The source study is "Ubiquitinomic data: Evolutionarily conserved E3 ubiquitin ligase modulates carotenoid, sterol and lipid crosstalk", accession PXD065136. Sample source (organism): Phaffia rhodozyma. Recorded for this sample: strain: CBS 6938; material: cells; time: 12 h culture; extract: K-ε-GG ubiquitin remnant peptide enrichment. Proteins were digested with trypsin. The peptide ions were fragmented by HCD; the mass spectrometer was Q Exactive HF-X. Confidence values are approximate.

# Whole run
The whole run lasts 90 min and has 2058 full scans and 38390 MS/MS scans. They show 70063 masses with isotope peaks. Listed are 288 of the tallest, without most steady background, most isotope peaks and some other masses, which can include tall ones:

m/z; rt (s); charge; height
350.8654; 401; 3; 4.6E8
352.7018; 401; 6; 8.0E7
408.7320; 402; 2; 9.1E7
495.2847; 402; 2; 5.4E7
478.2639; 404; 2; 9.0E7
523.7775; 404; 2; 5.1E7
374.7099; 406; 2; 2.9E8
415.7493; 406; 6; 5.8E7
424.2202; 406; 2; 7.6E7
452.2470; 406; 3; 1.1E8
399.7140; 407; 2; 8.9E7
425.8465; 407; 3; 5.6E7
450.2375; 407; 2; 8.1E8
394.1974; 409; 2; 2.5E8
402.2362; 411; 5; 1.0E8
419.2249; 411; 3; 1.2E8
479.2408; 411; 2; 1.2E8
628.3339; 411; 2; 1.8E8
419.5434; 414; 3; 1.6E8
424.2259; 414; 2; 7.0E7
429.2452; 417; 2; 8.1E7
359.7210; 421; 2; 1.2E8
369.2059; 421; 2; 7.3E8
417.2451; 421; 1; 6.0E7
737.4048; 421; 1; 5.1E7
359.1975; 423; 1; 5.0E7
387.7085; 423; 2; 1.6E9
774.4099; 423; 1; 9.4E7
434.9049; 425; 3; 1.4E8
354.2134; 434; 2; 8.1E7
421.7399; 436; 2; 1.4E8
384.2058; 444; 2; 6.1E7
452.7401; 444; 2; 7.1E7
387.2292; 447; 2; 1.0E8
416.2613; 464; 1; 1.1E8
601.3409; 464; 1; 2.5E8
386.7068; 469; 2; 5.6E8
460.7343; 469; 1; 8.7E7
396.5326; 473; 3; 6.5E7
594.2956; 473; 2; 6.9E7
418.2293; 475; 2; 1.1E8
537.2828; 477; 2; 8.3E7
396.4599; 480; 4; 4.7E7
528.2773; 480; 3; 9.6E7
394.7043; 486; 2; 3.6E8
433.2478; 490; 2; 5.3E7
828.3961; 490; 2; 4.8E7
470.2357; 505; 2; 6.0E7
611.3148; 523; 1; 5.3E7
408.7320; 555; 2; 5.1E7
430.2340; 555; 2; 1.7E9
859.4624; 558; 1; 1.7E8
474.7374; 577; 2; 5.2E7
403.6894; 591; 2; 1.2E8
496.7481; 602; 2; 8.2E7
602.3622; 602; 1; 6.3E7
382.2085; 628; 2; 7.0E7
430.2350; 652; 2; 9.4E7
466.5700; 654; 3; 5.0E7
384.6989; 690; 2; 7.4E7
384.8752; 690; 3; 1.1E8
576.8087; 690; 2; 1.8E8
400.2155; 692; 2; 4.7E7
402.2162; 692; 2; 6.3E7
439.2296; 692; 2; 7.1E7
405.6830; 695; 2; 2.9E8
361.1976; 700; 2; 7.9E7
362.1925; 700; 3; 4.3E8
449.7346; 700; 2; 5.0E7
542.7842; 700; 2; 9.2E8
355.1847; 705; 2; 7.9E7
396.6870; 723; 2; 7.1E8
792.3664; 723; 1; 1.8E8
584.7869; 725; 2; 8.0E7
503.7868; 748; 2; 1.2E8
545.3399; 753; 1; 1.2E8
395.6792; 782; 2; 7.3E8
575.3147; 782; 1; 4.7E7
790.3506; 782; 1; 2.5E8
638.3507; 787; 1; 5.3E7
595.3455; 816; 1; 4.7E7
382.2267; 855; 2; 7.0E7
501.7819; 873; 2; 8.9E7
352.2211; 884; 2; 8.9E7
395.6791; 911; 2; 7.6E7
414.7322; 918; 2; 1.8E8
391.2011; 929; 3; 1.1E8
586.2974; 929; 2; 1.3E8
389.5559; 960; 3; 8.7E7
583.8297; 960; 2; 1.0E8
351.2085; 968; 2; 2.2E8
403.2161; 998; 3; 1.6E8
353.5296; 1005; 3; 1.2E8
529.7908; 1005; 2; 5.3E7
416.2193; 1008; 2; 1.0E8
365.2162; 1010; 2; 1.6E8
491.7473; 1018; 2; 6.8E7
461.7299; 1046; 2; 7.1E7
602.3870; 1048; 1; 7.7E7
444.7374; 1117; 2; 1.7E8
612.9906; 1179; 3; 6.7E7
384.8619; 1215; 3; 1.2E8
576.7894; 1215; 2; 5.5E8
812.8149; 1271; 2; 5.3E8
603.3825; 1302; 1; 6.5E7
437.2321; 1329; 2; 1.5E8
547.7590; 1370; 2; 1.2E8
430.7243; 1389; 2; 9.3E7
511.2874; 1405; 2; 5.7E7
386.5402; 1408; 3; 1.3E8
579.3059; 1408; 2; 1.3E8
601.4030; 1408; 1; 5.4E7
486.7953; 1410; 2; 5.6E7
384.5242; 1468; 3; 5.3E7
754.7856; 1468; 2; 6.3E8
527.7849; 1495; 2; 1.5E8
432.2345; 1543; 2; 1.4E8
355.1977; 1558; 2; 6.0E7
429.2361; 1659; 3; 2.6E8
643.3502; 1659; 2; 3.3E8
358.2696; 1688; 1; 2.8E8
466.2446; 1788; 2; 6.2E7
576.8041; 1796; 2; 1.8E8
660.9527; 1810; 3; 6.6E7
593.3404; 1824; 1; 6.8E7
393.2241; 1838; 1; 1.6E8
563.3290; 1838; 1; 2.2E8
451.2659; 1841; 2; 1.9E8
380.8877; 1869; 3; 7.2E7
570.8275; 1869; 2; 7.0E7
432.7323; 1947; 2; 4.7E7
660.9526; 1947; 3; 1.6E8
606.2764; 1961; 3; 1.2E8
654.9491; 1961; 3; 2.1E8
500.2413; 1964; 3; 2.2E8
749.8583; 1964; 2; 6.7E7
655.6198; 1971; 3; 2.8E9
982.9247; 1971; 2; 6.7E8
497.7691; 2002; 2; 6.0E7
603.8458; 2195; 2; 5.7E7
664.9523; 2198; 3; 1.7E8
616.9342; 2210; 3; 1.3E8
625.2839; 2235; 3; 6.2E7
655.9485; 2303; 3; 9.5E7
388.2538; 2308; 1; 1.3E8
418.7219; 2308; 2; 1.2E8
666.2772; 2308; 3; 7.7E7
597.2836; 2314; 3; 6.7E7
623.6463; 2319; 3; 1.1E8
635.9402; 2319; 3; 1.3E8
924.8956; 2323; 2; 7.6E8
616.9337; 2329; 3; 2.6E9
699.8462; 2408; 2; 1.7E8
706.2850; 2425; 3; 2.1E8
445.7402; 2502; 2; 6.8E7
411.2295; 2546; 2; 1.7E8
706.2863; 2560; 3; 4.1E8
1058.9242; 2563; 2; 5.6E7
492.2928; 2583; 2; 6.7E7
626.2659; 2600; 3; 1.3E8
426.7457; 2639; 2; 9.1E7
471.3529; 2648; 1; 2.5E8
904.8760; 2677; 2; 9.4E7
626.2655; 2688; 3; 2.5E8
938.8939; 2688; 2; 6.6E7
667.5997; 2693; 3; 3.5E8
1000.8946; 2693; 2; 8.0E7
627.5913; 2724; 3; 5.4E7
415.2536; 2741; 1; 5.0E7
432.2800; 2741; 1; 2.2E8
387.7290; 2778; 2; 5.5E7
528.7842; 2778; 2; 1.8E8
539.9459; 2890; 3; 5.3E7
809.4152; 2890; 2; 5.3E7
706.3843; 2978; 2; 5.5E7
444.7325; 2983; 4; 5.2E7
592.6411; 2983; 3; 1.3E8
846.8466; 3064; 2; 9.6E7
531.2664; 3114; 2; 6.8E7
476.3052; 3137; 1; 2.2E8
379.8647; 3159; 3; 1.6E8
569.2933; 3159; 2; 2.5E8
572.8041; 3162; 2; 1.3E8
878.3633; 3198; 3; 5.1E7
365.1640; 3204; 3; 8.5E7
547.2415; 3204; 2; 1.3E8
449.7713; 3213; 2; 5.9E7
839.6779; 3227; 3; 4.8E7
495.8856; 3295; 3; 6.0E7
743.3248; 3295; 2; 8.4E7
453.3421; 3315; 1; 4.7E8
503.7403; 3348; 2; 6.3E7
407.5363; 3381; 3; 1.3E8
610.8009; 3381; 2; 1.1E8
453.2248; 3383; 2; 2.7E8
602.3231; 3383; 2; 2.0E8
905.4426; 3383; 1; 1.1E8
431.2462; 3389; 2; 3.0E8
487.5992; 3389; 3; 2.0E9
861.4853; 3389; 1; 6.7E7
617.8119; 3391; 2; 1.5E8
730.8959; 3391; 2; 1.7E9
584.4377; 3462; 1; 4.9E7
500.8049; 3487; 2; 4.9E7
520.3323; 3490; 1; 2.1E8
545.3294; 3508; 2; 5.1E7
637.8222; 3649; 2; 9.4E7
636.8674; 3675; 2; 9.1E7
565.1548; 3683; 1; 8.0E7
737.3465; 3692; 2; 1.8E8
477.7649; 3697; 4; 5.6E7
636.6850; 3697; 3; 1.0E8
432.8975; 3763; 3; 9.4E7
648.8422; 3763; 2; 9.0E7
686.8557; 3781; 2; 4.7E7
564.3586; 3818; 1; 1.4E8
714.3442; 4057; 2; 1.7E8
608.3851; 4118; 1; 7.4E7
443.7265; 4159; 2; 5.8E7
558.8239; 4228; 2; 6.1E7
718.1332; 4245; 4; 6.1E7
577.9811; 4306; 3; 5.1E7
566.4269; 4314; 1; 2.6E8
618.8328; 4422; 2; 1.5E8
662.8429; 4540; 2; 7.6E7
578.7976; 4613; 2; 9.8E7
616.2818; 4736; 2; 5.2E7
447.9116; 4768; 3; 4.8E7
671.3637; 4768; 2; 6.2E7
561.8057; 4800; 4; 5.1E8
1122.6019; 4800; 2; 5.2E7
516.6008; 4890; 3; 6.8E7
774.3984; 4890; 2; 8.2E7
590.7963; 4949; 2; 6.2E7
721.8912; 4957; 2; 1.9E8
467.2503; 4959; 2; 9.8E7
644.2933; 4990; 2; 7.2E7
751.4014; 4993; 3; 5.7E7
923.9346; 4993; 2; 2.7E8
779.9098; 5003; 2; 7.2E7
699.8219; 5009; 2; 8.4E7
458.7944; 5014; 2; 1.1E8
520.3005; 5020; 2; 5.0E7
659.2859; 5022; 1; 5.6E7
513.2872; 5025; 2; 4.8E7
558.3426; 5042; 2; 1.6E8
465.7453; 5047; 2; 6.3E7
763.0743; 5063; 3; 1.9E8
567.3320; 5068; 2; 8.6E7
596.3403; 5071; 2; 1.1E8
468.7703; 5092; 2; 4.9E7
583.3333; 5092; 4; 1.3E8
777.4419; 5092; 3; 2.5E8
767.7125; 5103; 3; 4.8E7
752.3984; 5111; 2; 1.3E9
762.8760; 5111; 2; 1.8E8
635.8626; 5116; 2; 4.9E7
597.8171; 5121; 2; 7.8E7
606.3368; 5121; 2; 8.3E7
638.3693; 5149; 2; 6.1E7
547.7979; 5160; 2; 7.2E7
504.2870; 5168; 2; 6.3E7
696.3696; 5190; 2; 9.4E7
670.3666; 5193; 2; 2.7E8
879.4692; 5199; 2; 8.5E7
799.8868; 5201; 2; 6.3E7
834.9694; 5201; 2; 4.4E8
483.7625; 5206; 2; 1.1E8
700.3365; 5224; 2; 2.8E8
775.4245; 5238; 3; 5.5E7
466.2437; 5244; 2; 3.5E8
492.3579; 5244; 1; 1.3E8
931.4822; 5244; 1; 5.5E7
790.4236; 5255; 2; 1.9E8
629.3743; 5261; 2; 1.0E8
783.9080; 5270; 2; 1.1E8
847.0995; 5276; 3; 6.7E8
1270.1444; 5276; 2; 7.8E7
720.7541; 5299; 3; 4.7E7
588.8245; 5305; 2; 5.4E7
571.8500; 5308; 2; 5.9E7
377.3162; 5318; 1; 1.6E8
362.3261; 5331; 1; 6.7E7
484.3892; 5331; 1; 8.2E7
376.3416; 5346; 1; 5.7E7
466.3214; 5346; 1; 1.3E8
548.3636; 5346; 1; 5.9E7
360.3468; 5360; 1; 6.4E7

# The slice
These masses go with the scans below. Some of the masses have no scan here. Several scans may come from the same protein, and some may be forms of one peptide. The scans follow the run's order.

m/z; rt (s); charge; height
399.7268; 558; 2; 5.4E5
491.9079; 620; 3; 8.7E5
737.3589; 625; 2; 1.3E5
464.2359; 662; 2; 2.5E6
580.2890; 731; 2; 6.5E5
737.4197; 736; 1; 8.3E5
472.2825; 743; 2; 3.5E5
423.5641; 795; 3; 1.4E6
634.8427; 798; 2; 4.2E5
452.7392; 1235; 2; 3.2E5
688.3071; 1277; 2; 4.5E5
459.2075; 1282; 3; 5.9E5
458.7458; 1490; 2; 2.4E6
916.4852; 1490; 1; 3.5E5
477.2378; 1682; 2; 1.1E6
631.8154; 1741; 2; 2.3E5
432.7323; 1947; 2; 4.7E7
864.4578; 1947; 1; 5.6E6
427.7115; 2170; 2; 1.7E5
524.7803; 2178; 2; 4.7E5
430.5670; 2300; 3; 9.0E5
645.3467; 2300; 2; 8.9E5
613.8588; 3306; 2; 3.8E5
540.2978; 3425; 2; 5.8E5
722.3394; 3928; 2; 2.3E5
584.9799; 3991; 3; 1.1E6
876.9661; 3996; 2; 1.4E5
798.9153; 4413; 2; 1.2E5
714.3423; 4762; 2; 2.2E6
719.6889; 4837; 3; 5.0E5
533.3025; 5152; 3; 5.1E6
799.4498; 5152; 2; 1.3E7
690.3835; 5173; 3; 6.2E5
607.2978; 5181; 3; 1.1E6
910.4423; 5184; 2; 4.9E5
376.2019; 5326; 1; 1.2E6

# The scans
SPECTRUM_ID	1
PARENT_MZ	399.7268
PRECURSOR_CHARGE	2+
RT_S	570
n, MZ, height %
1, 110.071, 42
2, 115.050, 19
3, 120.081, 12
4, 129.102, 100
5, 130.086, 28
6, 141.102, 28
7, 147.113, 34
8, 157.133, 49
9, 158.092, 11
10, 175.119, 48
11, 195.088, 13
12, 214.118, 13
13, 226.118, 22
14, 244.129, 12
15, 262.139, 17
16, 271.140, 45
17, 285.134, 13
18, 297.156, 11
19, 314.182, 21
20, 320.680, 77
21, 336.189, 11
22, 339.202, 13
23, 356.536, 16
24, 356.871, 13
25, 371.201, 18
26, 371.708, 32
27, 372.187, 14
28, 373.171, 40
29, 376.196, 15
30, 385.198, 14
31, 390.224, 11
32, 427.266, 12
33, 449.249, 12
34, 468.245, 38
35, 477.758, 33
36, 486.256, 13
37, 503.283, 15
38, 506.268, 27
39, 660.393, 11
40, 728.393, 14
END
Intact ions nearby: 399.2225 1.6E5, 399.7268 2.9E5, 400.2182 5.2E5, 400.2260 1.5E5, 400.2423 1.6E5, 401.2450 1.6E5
Candidate sequences: unidentified

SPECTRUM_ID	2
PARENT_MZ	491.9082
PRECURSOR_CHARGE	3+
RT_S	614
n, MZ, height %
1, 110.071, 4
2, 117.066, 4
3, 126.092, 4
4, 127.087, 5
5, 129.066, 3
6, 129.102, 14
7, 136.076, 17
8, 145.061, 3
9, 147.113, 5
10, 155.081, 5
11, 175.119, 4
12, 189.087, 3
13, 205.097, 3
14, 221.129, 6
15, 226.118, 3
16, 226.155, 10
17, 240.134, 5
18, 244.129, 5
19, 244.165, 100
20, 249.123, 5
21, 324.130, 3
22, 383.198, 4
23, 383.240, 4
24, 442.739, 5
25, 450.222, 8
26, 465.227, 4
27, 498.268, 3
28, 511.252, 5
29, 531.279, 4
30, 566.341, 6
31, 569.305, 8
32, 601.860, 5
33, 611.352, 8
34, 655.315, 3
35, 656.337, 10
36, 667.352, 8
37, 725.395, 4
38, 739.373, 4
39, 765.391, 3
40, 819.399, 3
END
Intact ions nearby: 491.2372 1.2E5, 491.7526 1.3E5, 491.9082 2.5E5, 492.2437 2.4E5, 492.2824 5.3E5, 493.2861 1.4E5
Candidate sequences:
  GSNKGPNYSADHVK (0.99)
What each peak is:
mz,ion
110.071,H immonium
117.066,a2
129.102,y1-H2O
136.076,Y immonium
145.061,b2
147.113,y1
324.130,int(ADH)
383.240,y3
498.268,y4
569.305,y5
655.315,b7
656.337,y6
819.399,y7

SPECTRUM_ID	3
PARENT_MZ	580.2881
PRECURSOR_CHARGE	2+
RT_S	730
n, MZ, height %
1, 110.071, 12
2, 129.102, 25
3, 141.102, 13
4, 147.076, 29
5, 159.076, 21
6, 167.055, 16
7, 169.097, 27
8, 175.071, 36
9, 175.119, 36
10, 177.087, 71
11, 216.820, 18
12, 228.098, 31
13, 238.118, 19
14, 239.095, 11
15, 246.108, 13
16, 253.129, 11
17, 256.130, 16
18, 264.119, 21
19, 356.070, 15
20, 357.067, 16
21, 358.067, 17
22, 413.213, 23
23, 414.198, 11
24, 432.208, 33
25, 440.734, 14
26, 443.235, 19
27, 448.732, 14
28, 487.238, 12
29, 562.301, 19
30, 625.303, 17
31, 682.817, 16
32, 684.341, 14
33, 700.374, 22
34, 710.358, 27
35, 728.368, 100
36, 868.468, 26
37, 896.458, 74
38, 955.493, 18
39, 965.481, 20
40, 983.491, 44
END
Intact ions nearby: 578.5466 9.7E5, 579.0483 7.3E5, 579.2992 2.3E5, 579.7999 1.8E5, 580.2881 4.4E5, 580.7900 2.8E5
Candidate sequences:
  ANTRPSTPASSA (0.90)
What each peak is:
mz,ion
141.102,int(PA-CO)
147.076,int(SS-CO)
159.076,y2-H2O
169.097,int(PA)
175.071,int(SS)
177.087,y2
238.118,int(PAS-H2O)
246.108,y3-H2O
256.130,int(PAS)
264.119,y3
413.213,b8^2
414.198,y5-H2O
432.208,y5
443.235,b4
448.732,b9^2
700.374,a7
710.358,b7-H2O
728.368,b7
868.468,a9
896.458,b9
955.493,a10
965.481,b10-H2O
983.491,b10

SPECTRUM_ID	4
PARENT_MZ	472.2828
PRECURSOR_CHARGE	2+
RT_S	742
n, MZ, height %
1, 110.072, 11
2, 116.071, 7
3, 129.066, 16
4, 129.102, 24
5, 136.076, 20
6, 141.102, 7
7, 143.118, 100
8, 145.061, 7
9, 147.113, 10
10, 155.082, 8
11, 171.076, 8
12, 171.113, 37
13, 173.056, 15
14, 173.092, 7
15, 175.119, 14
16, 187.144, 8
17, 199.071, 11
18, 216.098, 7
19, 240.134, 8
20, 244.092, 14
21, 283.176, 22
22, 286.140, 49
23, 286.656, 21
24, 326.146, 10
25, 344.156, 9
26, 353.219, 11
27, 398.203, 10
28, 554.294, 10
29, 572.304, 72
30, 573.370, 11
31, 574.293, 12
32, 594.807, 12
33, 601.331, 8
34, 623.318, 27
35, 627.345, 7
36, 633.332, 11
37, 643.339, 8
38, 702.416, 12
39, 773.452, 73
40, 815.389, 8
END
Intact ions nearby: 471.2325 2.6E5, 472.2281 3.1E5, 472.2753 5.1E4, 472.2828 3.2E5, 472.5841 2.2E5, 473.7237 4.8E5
Candidate sequences:
  AVAEK[GG]LAK (0.98)
What each peak is:
mz,ion
129.102,y1-H2O
143.118,a2
147.113,y1
171.113,b2
573.370,y4
702.416,y5
773.452,y6

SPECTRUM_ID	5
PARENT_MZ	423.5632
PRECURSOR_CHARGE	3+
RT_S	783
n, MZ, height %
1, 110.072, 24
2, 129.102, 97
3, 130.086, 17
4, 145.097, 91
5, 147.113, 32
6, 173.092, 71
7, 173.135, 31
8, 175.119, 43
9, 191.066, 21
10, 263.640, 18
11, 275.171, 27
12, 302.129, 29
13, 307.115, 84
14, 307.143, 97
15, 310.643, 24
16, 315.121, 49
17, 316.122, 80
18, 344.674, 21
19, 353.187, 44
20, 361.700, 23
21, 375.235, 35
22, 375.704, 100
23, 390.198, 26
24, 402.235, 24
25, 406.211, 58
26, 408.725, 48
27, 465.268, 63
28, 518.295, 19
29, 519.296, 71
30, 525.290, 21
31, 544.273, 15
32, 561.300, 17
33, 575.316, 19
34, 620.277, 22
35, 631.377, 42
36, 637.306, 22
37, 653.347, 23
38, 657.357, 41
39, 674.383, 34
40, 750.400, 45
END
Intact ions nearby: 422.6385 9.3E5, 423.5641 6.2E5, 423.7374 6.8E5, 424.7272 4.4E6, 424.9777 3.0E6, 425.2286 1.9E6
Candidate sequences:
  KHENQIIVC[Carbamidomethyl]K (0.99)
What each peak is:
mz,ion
110.072,H immonium
129.102,y1-H2O
130.086,y1-NH3
147.113,y1
307.143,y2
310.643,b5-NH3^2
375.704,b6^2
406.211,y3
519.296,y4
620.277,b5-NH3
637.306,b5
750.400,b6

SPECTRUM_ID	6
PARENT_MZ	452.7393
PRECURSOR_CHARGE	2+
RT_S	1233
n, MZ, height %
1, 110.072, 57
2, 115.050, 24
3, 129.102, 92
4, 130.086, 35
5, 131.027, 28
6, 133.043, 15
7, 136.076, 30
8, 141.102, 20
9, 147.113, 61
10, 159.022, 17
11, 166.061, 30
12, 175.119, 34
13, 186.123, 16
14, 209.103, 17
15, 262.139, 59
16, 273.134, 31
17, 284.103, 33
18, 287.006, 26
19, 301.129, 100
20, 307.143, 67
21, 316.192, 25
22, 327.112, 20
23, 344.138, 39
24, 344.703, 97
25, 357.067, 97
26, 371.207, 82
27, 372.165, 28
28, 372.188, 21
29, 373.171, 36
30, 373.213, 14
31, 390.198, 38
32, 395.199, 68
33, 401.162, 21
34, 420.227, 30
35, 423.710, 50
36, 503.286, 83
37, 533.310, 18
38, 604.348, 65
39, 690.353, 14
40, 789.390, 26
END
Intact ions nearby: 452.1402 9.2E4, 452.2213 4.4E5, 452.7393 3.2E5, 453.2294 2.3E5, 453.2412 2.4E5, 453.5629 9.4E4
Candidate sequences:
  YHAIIC[Carbamidomethyl]K (0.99)
What each peak is:
mz,ion
110.072,H immonium
129.102,y1-H2O
130.086,y1-NH3
133.043,C(cam) immonium
136.076,Y immonium
147.113,y1
273.134,a2
301.129,b2
307.143,y2
371.207,y6^2
372.165,b3
420.227,y3
533.310,y4
604.348,y5

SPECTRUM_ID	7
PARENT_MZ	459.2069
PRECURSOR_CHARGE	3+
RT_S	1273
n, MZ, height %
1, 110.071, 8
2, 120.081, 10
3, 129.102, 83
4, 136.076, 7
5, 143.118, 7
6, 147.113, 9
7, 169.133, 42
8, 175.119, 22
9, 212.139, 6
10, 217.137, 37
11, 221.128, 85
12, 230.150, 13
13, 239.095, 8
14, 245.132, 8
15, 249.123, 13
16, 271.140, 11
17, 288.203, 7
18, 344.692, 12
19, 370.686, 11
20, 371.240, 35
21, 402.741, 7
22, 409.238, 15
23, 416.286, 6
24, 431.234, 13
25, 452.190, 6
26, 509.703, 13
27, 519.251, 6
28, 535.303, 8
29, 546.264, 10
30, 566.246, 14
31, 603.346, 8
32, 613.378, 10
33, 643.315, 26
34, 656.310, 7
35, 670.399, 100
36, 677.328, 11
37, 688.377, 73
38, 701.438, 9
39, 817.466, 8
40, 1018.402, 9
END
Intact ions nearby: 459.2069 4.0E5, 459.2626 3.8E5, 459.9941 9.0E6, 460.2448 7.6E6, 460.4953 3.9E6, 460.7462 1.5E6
Candidate sequences:
  LMIDC[Carbamidomethyl]SHGNSNK (0.90)
What each peak is:
mz,ion
110.071,H immonium
129.102,y1-H2O
147.113,y1
217.137,a2
245.132,b2
452.190,y8^2
509.703,y9^2
519.251,y5
566.246,y10^2
656.310,y6
1018.402,y9

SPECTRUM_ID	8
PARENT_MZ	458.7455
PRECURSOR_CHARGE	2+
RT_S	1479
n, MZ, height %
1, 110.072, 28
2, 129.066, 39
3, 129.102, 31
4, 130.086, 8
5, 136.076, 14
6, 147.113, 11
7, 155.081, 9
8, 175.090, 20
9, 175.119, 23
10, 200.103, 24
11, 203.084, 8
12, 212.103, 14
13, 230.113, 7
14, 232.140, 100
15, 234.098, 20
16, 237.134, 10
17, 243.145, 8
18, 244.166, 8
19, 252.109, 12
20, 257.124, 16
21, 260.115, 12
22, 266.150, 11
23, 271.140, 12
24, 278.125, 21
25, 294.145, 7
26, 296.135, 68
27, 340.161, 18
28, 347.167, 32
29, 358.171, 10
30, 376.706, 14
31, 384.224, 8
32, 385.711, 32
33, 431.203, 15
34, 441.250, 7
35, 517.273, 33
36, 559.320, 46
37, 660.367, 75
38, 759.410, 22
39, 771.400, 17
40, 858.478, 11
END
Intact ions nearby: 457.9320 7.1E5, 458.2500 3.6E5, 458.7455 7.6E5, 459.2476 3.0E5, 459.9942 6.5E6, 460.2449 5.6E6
Candidate sequences:
  GAQTVLDGR (0.99)
What each peak is:
mz,ion
129.066,b2
175.119,y1
200.103,int(AQ)
212.103,int(QT-H2O)
230.113,int(QT)
232.140,y2
257.124,b3
340.161,b4-H2O
347.167,y3
358.171,b4
385.711,y7-H2O^2
559.320,y5
660.367,y6
771.400,y7-NH3

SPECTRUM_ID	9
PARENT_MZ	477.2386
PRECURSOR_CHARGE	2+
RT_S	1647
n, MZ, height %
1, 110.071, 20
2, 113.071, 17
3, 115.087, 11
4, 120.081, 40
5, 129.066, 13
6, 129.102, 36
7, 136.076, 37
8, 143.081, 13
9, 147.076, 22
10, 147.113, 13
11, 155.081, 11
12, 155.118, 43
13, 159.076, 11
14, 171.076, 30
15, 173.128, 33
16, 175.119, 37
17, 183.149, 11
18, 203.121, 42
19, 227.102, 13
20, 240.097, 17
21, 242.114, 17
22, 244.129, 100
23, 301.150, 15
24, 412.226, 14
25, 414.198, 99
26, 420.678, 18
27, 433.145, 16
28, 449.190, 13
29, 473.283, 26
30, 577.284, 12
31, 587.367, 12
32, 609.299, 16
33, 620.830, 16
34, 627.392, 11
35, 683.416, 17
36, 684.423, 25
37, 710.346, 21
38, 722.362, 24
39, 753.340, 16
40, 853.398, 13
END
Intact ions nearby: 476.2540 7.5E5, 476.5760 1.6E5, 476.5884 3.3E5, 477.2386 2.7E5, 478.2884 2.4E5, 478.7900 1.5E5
Candidate sequences:
  VMFYHQK selected as M+1 (0.60)
What each peak is:
mz,ion
110.071,H immonium
120.081,F immonium
129.102,y1-H2O
136.076,Y immonium
147.113,y1
203.121,a2
412.226,y3
722.362,y5
853.398,y6

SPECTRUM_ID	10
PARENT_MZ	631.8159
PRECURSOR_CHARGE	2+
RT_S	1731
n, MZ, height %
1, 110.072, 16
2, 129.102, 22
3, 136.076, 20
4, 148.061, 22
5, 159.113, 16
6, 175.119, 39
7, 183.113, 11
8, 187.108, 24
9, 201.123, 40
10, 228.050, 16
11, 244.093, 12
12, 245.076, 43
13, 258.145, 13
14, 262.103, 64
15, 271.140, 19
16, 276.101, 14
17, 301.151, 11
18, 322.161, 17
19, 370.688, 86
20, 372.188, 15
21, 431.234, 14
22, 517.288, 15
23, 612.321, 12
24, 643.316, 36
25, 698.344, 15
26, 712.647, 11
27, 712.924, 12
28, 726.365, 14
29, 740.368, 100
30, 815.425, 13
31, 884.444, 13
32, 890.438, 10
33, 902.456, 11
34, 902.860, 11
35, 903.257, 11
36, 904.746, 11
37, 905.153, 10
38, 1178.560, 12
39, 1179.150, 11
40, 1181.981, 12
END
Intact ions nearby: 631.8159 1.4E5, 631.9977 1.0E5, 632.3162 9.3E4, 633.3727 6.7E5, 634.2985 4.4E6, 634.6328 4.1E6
Candidate sequences: none found

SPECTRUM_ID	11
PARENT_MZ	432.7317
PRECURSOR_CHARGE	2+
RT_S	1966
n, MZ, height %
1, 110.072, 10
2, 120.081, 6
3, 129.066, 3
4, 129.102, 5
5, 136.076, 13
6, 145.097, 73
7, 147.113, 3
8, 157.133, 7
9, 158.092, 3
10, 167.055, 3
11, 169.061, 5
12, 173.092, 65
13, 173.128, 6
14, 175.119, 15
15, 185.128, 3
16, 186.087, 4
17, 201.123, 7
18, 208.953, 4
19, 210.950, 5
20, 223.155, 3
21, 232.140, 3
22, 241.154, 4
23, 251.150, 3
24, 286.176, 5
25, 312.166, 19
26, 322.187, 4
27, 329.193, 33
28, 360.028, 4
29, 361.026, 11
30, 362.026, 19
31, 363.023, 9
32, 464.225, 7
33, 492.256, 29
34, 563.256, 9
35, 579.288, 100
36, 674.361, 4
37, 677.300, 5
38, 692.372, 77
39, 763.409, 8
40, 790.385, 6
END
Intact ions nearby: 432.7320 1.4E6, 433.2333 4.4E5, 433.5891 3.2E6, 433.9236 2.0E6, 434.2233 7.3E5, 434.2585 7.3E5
Candidate sequences:
  TALSYPGR (0.99)
What each peak is:
mz,ion
136.076,Y immonium
145.097,a2
157.133,int(AL-CO)
158.092,y1-NH3
173.092,b2
173.128,int(LS-CO)
175.119,y1
185.128,int(AL)
201.123,int(LS)
232.140,y2
286.176,b3
312.166,y3-NH3
329.193,y3
492.256,y4
579.288,y5
674.361,y6-H2O
692.372,y6
763.409,y7

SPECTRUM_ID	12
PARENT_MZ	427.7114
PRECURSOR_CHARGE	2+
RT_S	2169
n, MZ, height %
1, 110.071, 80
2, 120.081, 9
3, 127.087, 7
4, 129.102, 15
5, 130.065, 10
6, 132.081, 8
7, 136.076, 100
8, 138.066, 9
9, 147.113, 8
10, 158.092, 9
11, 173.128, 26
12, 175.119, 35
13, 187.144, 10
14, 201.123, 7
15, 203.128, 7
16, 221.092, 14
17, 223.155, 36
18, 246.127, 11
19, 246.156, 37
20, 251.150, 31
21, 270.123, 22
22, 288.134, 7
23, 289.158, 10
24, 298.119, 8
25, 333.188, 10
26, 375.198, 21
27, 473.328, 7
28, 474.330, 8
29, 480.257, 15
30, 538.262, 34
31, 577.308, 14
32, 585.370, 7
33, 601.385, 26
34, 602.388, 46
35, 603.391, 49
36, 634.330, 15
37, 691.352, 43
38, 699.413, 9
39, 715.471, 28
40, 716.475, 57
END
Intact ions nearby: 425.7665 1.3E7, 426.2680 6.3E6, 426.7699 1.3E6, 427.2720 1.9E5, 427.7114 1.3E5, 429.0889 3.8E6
Candidate sequences:
  YGGPFSAR (0.99)
What each peak is:
mz,ion
120.081,F immonium
136.076,Y immonium
158.092,y1-NH3
175.119,y1
221.092,b2
246.156,y2
289.158,y5^2
333.188,y3
480.257,y4
577.308,y5
634.330,y6
691.352,y7

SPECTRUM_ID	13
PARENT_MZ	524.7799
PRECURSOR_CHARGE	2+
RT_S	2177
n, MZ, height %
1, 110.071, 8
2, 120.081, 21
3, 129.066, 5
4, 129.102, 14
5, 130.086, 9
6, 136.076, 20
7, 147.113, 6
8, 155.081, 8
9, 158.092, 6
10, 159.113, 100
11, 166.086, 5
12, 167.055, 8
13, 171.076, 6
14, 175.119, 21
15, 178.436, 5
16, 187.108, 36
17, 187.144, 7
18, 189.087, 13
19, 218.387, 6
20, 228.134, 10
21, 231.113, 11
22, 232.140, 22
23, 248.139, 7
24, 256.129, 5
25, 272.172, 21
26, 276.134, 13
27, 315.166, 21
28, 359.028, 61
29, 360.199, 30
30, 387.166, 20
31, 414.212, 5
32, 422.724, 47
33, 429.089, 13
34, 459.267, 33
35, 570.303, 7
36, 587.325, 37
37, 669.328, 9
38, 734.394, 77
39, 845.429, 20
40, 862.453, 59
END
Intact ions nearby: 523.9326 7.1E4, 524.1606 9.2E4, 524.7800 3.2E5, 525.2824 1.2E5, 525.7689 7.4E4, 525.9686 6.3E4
Candidate sequences:
  SVQFQVQGR (0.99)
What each peak is:
mz,ion
120.081,F immonium
158.092,y1-NH3
159.113,a2
175.119,y1
187.108,b2
228.134,int(VQ)
232.140,y2
248.139,int(QF-CO)
276.134,int(QF)
315.166,b3
360.199,y3
459.267,y4
570.303,y5-NH3
587.325,y5
734.394,y6
845.429,y7-NH3
862.453,y7

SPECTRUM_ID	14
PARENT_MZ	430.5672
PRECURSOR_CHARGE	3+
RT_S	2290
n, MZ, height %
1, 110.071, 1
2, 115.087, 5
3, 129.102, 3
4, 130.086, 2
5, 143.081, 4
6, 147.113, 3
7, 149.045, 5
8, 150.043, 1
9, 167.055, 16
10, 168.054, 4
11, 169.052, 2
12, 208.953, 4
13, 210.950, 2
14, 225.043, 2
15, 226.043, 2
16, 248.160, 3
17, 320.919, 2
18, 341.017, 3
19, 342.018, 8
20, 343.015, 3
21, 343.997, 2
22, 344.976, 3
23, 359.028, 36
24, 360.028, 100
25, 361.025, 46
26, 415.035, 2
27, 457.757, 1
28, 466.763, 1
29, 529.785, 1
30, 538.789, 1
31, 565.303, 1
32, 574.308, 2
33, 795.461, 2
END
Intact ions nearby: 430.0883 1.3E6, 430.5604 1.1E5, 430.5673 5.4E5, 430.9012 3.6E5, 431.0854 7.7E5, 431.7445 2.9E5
Candidate sequences:
  AAASGHTFLSVTK (0.90)
What each peak is:
mz,ion
110.071,H immonium
115.087,a2
129.102,y1-H2O
130.086,y1-NH3
143.081,b2
147.113,y1
248.160,y2
457.757,y8-H2O^2
466.763,y8^2
529.785,y10-H2O^2
538.789,y10^2
565.303,y11-H2O^2
574.308,y11^2
795.461,y7

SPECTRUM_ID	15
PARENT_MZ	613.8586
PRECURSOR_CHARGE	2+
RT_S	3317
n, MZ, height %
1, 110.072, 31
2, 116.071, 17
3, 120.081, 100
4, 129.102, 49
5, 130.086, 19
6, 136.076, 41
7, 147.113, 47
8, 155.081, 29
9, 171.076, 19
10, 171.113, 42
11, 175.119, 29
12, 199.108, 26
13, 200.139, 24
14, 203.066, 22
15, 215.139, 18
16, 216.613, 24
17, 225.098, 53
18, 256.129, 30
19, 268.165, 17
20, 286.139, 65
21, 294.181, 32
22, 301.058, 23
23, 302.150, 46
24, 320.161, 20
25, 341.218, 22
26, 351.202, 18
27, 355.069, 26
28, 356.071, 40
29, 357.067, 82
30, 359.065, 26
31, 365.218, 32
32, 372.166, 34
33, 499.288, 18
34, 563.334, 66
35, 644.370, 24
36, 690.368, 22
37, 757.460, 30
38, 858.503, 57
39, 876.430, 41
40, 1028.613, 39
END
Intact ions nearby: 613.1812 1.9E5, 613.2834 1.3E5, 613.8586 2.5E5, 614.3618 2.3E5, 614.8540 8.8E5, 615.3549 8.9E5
Candidate sequences:
  TPGLTLQQQIK (0.99)
What each peak is:
mz,ion
129.102,y1-H2O
130.086,y1-NH3
147.113,y1
171.113,a2
199.108,b2
256.129,b3
268.165,int(PGL)
351.202,b4-H2O
499.288,y4-NH3
563.334,y10^2
644.370,y5
757.460,y6
858.503,y7
1028.613,y9

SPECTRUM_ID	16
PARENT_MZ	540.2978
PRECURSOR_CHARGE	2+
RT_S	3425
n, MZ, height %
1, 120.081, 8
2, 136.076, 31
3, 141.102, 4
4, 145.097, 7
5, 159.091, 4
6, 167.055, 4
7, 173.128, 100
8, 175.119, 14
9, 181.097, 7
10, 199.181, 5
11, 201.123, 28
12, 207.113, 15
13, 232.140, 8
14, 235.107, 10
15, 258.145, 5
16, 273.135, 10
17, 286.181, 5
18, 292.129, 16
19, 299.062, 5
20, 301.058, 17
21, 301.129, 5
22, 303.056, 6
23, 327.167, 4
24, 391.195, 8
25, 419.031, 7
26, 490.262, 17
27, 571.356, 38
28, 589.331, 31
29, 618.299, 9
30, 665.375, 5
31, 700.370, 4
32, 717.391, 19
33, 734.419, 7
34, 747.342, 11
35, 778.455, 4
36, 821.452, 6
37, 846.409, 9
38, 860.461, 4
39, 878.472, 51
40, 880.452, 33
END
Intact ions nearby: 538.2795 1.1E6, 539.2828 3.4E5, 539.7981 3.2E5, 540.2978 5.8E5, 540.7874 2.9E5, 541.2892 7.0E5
Candidate sequences: no reliable match

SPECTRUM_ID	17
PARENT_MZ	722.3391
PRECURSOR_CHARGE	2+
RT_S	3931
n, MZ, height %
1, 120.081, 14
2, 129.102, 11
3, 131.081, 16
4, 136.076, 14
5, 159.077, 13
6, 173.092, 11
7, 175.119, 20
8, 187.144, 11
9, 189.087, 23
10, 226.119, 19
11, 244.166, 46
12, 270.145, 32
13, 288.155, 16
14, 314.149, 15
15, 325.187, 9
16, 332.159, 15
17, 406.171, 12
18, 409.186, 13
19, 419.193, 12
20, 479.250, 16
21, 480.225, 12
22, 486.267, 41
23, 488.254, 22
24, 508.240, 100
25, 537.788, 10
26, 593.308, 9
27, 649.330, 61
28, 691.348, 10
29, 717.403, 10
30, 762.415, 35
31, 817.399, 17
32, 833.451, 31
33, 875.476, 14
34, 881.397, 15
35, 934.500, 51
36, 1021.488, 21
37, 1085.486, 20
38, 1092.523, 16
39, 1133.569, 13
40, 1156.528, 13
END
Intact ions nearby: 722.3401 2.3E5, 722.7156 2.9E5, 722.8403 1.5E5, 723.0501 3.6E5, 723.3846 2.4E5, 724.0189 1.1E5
Candidate sequences:
  TSVAGFC[Carbamidomethyl]QLASM[Oxidation]R (0.99)
What each peak is:
mz,ion
120.081,F immonium
175.119,y1
189.087,b2
270.145,b3-H2O
288.155,b3
409.186,y3
419.193,int(LASM[Oxidation])
480.225,y4
593.308,y5
817.399,y7-CH4SO
881.397,y7
1021.488,y9-CH4SO
1085.486,y9
1092.523,y10-CH4SO
1156.528,y10

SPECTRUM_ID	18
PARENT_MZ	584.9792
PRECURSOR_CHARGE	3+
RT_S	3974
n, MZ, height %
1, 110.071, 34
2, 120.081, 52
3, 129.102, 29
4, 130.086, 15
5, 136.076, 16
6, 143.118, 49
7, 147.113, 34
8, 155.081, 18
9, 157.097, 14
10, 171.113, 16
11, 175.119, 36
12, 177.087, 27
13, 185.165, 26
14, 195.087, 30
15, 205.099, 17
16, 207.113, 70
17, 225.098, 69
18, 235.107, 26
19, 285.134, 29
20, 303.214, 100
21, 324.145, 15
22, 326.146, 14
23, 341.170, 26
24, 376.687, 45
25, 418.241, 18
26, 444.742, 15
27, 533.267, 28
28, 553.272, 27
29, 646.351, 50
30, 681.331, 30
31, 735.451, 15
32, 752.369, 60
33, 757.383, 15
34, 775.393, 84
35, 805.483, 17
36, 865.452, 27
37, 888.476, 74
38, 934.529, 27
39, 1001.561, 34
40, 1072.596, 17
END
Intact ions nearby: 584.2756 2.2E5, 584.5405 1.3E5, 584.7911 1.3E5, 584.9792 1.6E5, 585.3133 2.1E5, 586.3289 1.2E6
Candidate sequences:
  SHTVQQALLELDDKR (0.99)
What each peak is:
mz,ion
110.071,H immonium
175.119,y1
225.098,b2
303.214,y2
326.146,b3
341.170,b6^2
376.687,b7^2
418.241,y3
444.742,y7^2
533.267,y4
553.272,b5
646.351,y5
681.331,b6
752.369,b7
757.383,y6-H2O
775.393,y6
865.452,b8
888.476,y7
1001.561,y8
1072.596,y9

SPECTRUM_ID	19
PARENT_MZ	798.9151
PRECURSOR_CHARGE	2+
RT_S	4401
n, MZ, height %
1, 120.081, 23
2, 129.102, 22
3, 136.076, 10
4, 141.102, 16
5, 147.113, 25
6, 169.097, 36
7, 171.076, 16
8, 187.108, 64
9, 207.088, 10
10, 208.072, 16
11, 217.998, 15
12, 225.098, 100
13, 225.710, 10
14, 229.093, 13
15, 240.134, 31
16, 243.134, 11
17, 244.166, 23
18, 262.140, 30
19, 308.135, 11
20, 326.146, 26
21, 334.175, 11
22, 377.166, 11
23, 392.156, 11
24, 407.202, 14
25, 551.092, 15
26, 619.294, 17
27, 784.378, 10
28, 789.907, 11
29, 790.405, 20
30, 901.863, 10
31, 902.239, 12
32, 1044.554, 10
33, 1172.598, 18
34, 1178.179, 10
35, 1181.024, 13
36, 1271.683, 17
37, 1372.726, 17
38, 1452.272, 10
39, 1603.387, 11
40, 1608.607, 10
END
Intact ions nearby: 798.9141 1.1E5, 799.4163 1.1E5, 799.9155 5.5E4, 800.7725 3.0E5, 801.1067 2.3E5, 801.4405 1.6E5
Against scan 18, this peptide measures about 156.10 Da lighter. Recurring here: scan 18's b2 and b3. Shifted by that mass: that scan's y2 to 147.113 (y1 here), y3 to 262.140 (y2 here), y4 to 377.166 (y3 here), y6 to 619.294 (y5 here).
Candidate sequences:
  SHTVQQALLELDDK (0.99)
What each peak is:
mz,ion
129.102,y1-H2O
147.113,y1
207.088,b2-H2O
225.098,b2
243.134,int(LE)
262.140,y2
308.135,b3-H2O
326.146,b3
377.166,y3
407.202,b4-H2O
619.294,y5
789.907,precursor-H2O^2
790.405,precursor-NH3^2
1044.554,y9
1271.683,y11
1372.726,y12

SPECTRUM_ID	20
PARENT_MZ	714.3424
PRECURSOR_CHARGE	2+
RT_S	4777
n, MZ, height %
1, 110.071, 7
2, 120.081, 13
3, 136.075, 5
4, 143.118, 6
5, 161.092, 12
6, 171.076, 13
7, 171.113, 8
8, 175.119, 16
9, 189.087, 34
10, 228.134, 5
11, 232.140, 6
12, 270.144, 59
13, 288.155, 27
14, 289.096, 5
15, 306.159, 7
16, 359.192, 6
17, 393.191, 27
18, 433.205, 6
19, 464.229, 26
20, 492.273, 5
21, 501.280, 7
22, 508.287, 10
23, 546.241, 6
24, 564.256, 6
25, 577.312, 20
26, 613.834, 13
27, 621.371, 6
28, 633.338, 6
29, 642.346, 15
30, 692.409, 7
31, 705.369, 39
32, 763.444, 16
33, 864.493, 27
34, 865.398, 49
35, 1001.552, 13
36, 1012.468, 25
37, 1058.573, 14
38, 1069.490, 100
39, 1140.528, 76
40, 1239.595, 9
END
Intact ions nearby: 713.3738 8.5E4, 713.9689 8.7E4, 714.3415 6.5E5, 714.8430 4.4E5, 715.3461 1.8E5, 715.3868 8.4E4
Relative to scan 17, the neutral mass is about 15.99 Da lighter. The peaks in common include that scan's b2, b3 and y1. Moved by the same mass: scan 17's y3 to 393.191, y4 to 464.229, y5 to 577.312, y7 to 865.398, y9 to 1069.490.
Candidate sequences:
  TSVAGFC[Carbamidomethyl]QLASMR (0.99)
What each peak is:
mz,ion
120.081,F immonium
143.118,int(VA-CO)
161.092,a2
171.076,b2-H2O
171.113,int(VA)
175.119,y1
189.087,b2
228.134,int(VAG)
270.144,b3-H2O
288.155,b3
289.096,int(C[Carbamidomethyl]Q)
306.159,y2
359.192,b4
393.191,y3
433.205,y7^2
464.229,y4
577.312,y5
705.369,y6
865.398,y7
1012.468,y8
1069.490,y9
1140.528,y10
1239.595,y11

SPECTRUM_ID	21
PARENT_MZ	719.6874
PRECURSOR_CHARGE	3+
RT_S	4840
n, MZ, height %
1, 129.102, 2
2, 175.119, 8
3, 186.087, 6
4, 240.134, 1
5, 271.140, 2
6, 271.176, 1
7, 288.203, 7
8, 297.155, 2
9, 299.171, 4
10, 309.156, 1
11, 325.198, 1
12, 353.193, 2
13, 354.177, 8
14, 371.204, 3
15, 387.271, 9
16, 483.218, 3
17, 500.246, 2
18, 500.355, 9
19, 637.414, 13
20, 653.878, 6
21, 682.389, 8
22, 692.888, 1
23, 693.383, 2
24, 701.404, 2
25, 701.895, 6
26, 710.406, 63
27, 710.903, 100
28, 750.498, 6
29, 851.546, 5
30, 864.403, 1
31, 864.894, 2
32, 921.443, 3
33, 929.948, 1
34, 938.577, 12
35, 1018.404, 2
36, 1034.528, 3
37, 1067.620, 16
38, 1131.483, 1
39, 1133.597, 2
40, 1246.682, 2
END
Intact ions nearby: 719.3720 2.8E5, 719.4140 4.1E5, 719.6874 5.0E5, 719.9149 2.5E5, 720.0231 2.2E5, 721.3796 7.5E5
Candidate sequences:
  ANLIQK[GG]LMIDC[Carbamidomethyl]SHGNSNK (0.60)
What each peak is:
mz,ion
129.102,y1-H2O
186.087,b2
271.176,a3
299.171,b3
864.403,y14-H2O^2
864.894,y14-NH3^2
921.443,y15-NH3^2
929.948,y15^2
1018.404,y9
1131.483,y10

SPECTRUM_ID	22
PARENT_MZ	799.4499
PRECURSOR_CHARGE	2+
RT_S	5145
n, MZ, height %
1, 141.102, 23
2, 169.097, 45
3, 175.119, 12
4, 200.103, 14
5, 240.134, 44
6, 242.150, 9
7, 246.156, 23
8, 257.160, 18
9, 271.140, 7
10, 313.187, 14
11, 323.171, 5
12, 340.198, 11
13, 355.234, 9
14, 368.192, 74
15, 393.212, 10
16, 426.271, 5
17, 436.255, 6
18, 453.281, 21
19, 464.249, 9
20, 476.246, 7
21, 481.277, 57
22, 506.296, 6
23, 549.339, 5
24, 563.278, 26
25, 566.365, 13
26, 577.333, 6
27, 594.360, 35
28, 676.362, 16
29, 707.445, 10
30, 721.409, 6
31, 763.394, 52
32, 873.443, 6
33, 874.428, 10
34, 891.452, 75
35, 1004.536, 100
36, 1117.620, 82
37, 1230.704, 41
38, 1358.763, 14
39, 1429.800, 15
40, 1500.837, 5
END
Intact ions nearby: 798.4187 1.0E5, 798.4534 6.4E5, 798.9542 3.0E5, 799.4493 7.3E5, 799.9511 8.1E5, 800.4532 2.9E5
Candidate sequences:
  PAAQLLLQSISTEAR (0.99)
What each peak is:
mz,ion
141.102,a2
169.097,b2
175.119,y1
200.103,int(AQ)
240.134,b3
242.150,int(QL)
246.156,y2
271.140,int(AAQ)
313.187,int(AQL)
340.198,a4
355.234,int(QLL)
368.192,b4
426.271,int(AQLL)
453.281,a5
464.249,b5-NH3
476.246,y4
481.277,b5
563.278,y5
566.365,a6
577.333,b6-NH3
594.360,b6
676.362,y6
707.445,b7
763.394,y7
873.443,y8-H2O
874.428,y8-NH3
891.452,y8
1004.536,y9
1117.620,y10
1230.704,y11
1358.763,y12
1429.800,y13
1500.837,y14

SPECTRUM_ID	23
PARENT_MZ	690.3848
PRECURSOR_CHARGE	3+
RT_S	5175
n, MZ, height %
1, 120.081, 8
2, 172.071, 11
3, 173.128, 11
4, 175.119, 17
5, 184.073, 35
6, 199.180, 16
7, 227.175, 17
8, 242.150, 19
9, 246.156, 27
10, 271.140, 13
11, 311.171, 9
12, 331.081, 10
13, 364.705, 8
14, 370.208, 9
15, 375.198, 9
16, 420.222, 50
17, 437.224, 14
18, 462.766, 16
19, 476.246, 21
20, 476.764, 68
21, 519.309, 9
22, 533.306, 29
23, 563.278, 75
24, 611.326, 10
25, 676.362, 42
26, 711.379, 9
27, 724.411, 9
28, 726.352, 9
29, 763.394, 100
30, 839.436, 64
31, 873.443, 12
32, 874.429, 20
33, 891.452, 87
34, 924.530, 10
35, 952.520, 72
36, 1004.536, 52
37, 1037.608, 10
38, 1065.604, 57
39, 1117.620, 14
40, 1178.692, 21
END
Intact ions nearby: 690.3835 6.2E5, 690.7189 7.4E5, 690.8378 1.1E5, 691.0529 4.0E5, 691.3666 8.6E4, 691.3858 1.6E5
Compared with scan 22, this peptide measures about 471.25 Da heavier. The peaks in common include that scan's y2, y4, y5, y6, y7, y8, y9 and y10. Moved by the same mass: that scan's b3 to 711.379 (b7 here), b4 to 839.436 (b8 here), b5 to 952.520 (b9 here), b6 to 1065.604 (b10 here), b7 to 1178.692 (b11 here).
Candidate sequences:
  LDSRPAAQLLLQSISTEAR (0.99)
What each peak is:
mz,ion
175.119,y1
199.180,int(LL-CO)
227.175,int(LL)
242.150,int(QL)
246.156,y2
271.140,int(AAQ)
375.198,y3
420.222,b8^2
437.224,y8-H2O^2
476.246,y4
476.764,b9^2
533.306,b10^2
563.278,y5
676.362,y6
711.379,b7
763.394,y7
839.436,b8
873.443,y8-H2O
874.429,y8-NH3
891.452,y8
924.530,a9
952.520,b9
1004.536,y9
1037.608,a10
1065.604,b10
1117.620,y10
1178.692,b11

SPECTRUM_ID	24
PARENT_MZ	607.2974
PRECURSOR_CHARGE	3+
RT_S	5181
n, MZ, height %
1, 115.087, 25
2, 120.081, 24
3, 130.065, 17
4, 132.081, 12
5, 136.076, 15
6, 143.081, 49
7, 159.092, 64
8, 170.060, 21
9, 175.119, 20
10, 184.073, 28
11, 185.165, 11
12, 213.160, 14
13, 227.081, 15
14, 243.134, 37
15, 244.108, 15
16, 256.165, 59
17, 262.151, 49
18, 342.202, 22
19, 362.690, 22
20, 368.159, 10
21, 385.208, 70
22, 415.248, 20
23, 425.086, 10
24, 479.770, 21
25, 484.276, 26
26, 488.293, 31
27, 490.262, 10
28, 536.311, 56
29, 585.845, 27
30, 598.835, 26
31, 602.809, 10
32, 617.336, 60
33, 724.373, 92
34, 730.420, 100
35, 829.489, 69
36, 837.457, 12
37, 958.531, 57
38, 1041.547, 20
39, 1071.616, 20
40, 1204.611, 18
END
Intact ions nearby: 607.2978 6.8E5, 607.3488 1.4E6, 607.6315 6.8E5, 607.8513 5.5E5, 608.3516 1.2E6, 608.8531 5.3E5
Candidate sequences:
  WGESGVYGFLPHLDSR (0.99)
What each peak is:
mz,ion
120.081,F immonium
136.076,Y immonium
159.092,W immonium
175.119,y1
244.108,b2
262.151,y2
362.690,y6^2
368.159,int(YGF)
490.262,y4
602.809,y10^2
724.373,y6
837.457,y7
1041.547,y9
1204.611,y10

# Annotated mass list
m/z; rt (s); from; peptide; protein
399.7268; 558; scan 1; not assigned; -
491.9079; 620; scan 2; GSNKGPNYSADHVK; Phospho-2-dehydro-3-deoxyheptonate aldolase (A0A0F7SPP3)
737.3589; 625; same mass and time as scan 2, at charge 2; GSNKGPNYSADHVK; Phospho-2-dehydro-3-deoxyheptonate aldolase (A0A0F7SPP3)
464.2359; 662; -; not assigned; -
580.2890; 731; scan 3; ANTRPSTPASSA; Phospho-2-dehydro-3-deoxyheptonate aldolase (A0A0F7SPP3)
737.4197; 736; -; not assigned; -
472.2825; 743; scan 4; AVAEK[GG]LAK; Phospho-2-dehydro-3-deoxyheptonate aldolase (A0A0F7SPP3)
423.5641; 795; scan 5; KHENQIIVC[Carbamidomethyl]K; Phospho-2-dehydro-3-deoxyheptonate aldolase (A0A0F7SPP3)
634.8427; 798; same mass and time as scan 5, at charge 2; KHENQIIVC[Carbamidomethyl]K; Phospho-2-dehydro-3-deoxyheptonate aldolase (A0A0F7SPP3)
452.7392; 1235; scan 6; YHAIIC[Carbamidomethyl]K; Chromatin remodeling complex WSTF-ISWI, large subunit (Contains heterochromatin localization, PHD and BROMO domains) (A0A0F7SE84)
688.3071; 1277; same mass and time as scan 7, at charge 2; LMIDC[Carbamidomethyl]SHGNSNK; Phospho-2-dehydro-3-deoxyheptonate aldolase (A0A0F7SPP3)
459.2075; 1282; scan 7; LMIDC[Carbamidomethyl]SHGNSNK; Phospho-2-dehydro-3-deoxyheptonate aldolase (A0A0F7SPP3)
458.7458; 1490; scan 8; GAQTVLDGR; Phospho-2-dehydro-3-deoxyheptonate aldolase (A0A0F7SPP3)
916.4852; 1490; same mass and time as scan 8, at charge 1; GAQTVLDGR; Phospho-2-dehydro-3-deoxyheptonate aldolase (A0A0F7SPP3)
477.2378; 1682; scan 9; VMFYHQK selected as M+1 (uncertain); Chromatin remodeling complex WSTF-ISWI, large subunit (Contains heterochromatin localization, PHD and BROMO domains) (A0A0F7SE84), if the peptide is right
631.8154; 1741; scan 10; not assigned; -
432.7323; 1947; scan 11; TALSYPGR; Protein rds1 (A0A0F7SZ44)
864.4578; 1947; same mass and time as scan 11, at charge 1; TALSYPGR; Protein rds1 (A0A0F7SZ44)
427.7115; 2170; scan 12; YGGPFSAR; Uncharacterized protein family UPF0662 (A0A0F7SPV6)
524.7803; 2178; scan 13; SVQFQVQGR; Chromatin remodeling complex WSTF-ISWI, large subunit (Contains heterochromatin localization, PHD and BROMO domains) (A0A0F7SE84)
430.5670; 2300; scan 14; AAASGHTFLSVTK; Phospho-2-dehydro-3-deoxyheptonate aldolase (A0A0F7SPP3)
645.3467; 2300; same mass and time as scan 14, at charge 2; AAASGHTFLSVTK; Phospho-2-dehydro-3-deoxyheptonate aldolase (A0A0F7SPP3)
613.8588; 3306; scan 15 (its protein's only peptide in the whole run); TPGLTLQQQIK; RecQ-mediated genome instability protein 1 (A0A0F7STU2) (rests on one peptide)
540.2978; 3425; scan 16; not assigned; -
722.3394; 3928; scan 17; TSVAGFC[Carbamidomethyl]QLASM[Oxidation]R; Uncharacterized protein family UPF0662 (A0A0F7SPV6)
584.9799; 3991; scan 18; SHTVQQALLELDDKR; Phospho-2-dehydro-3-deoxyheptonate aldolase (A0A0F7SPP3)
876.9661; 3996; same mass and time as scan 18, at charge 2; SHTVQQALLELDDKR; Phospho-2-dehydro-3-deoxyheptonate aldolase (A0A0F7SPP3)
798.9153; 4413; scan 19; SHTVQQALLELDDK; Phospho-2-dehydro-3-deoxyheptonate aldolase (A0A0F7SPP3)
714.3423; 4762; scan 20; TSVAGFC[Carbamidomethyl]QLASMR; Uncharacterized protein family UPF0662 (A0A0F7SPV6)
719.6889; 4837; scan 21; ANLIQK[GG]LMIDC[Carbamidomethyl]SHGNSNK (uncertain); Phospho-2-dehydro-3-deoxyheptonate aldolase (A0A0F7SPP3), if the peptide is right
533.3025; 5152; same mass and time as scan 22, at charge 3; PAAQLLLQSISTEAR; Protein rds1 (A0A0F7SZ44)
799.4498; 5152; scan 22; PAAQLLLQSISTEAR; Protein rds1 (A0A0F7SZ44)
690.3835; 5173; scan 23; LDSRPAAQLLLQSISTEAR; Protein rds1 (A0A0F7SZ44)
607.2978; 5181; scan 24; WGESGVYGFLPHLDSR; Protein rds1 (A0A0F7SZ44)
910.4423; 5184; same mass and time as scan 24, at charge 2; WGESGVYGFLPHLDSR; Protein rds1 (A0A0F7SZ44)
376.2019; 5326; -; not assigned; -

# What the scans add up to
- Scans 2, 3, 4, 5, 7, 8, 14, 18 and 19: 9 peptides of Phospho-2-dehydro-3-deoxyheptonate aldolase (A0A0F7SPP3, Phaffia rhodozyma). These scans cover residues 6-20, 43-51, 213-225, 246-267, 274-295 and 373-384 of its 384 residues. Scan 21 may belong here too.
- Scans 6 and 13: 2 peptides of Chromatin remodeling complex WSTF-ISWI, large subunit (Contains heterochromatin localization, PHD and BROMO domains) (A0A0F7SE84, Phaffia rhodozyma). These scans cover residues 162-170 and 201-207 of its 1226 residues. Scan 9 may belong here too.
- Scans 11, 22, 23 and 24: 4 peptides of Protein rds1 (A0A0F7SZ44, Phaffia rhodozyma). These scans cover residues 195-225 and 308-315 of its 428 residues.
- Scans 12, 17 and 20: 2 peptides of Uncharacterized protein family UPF0662 (A0A0F7SPV6, Phaffia rhodozyma). These scans cover residues 103-115 and 385-392 of its 451 residues.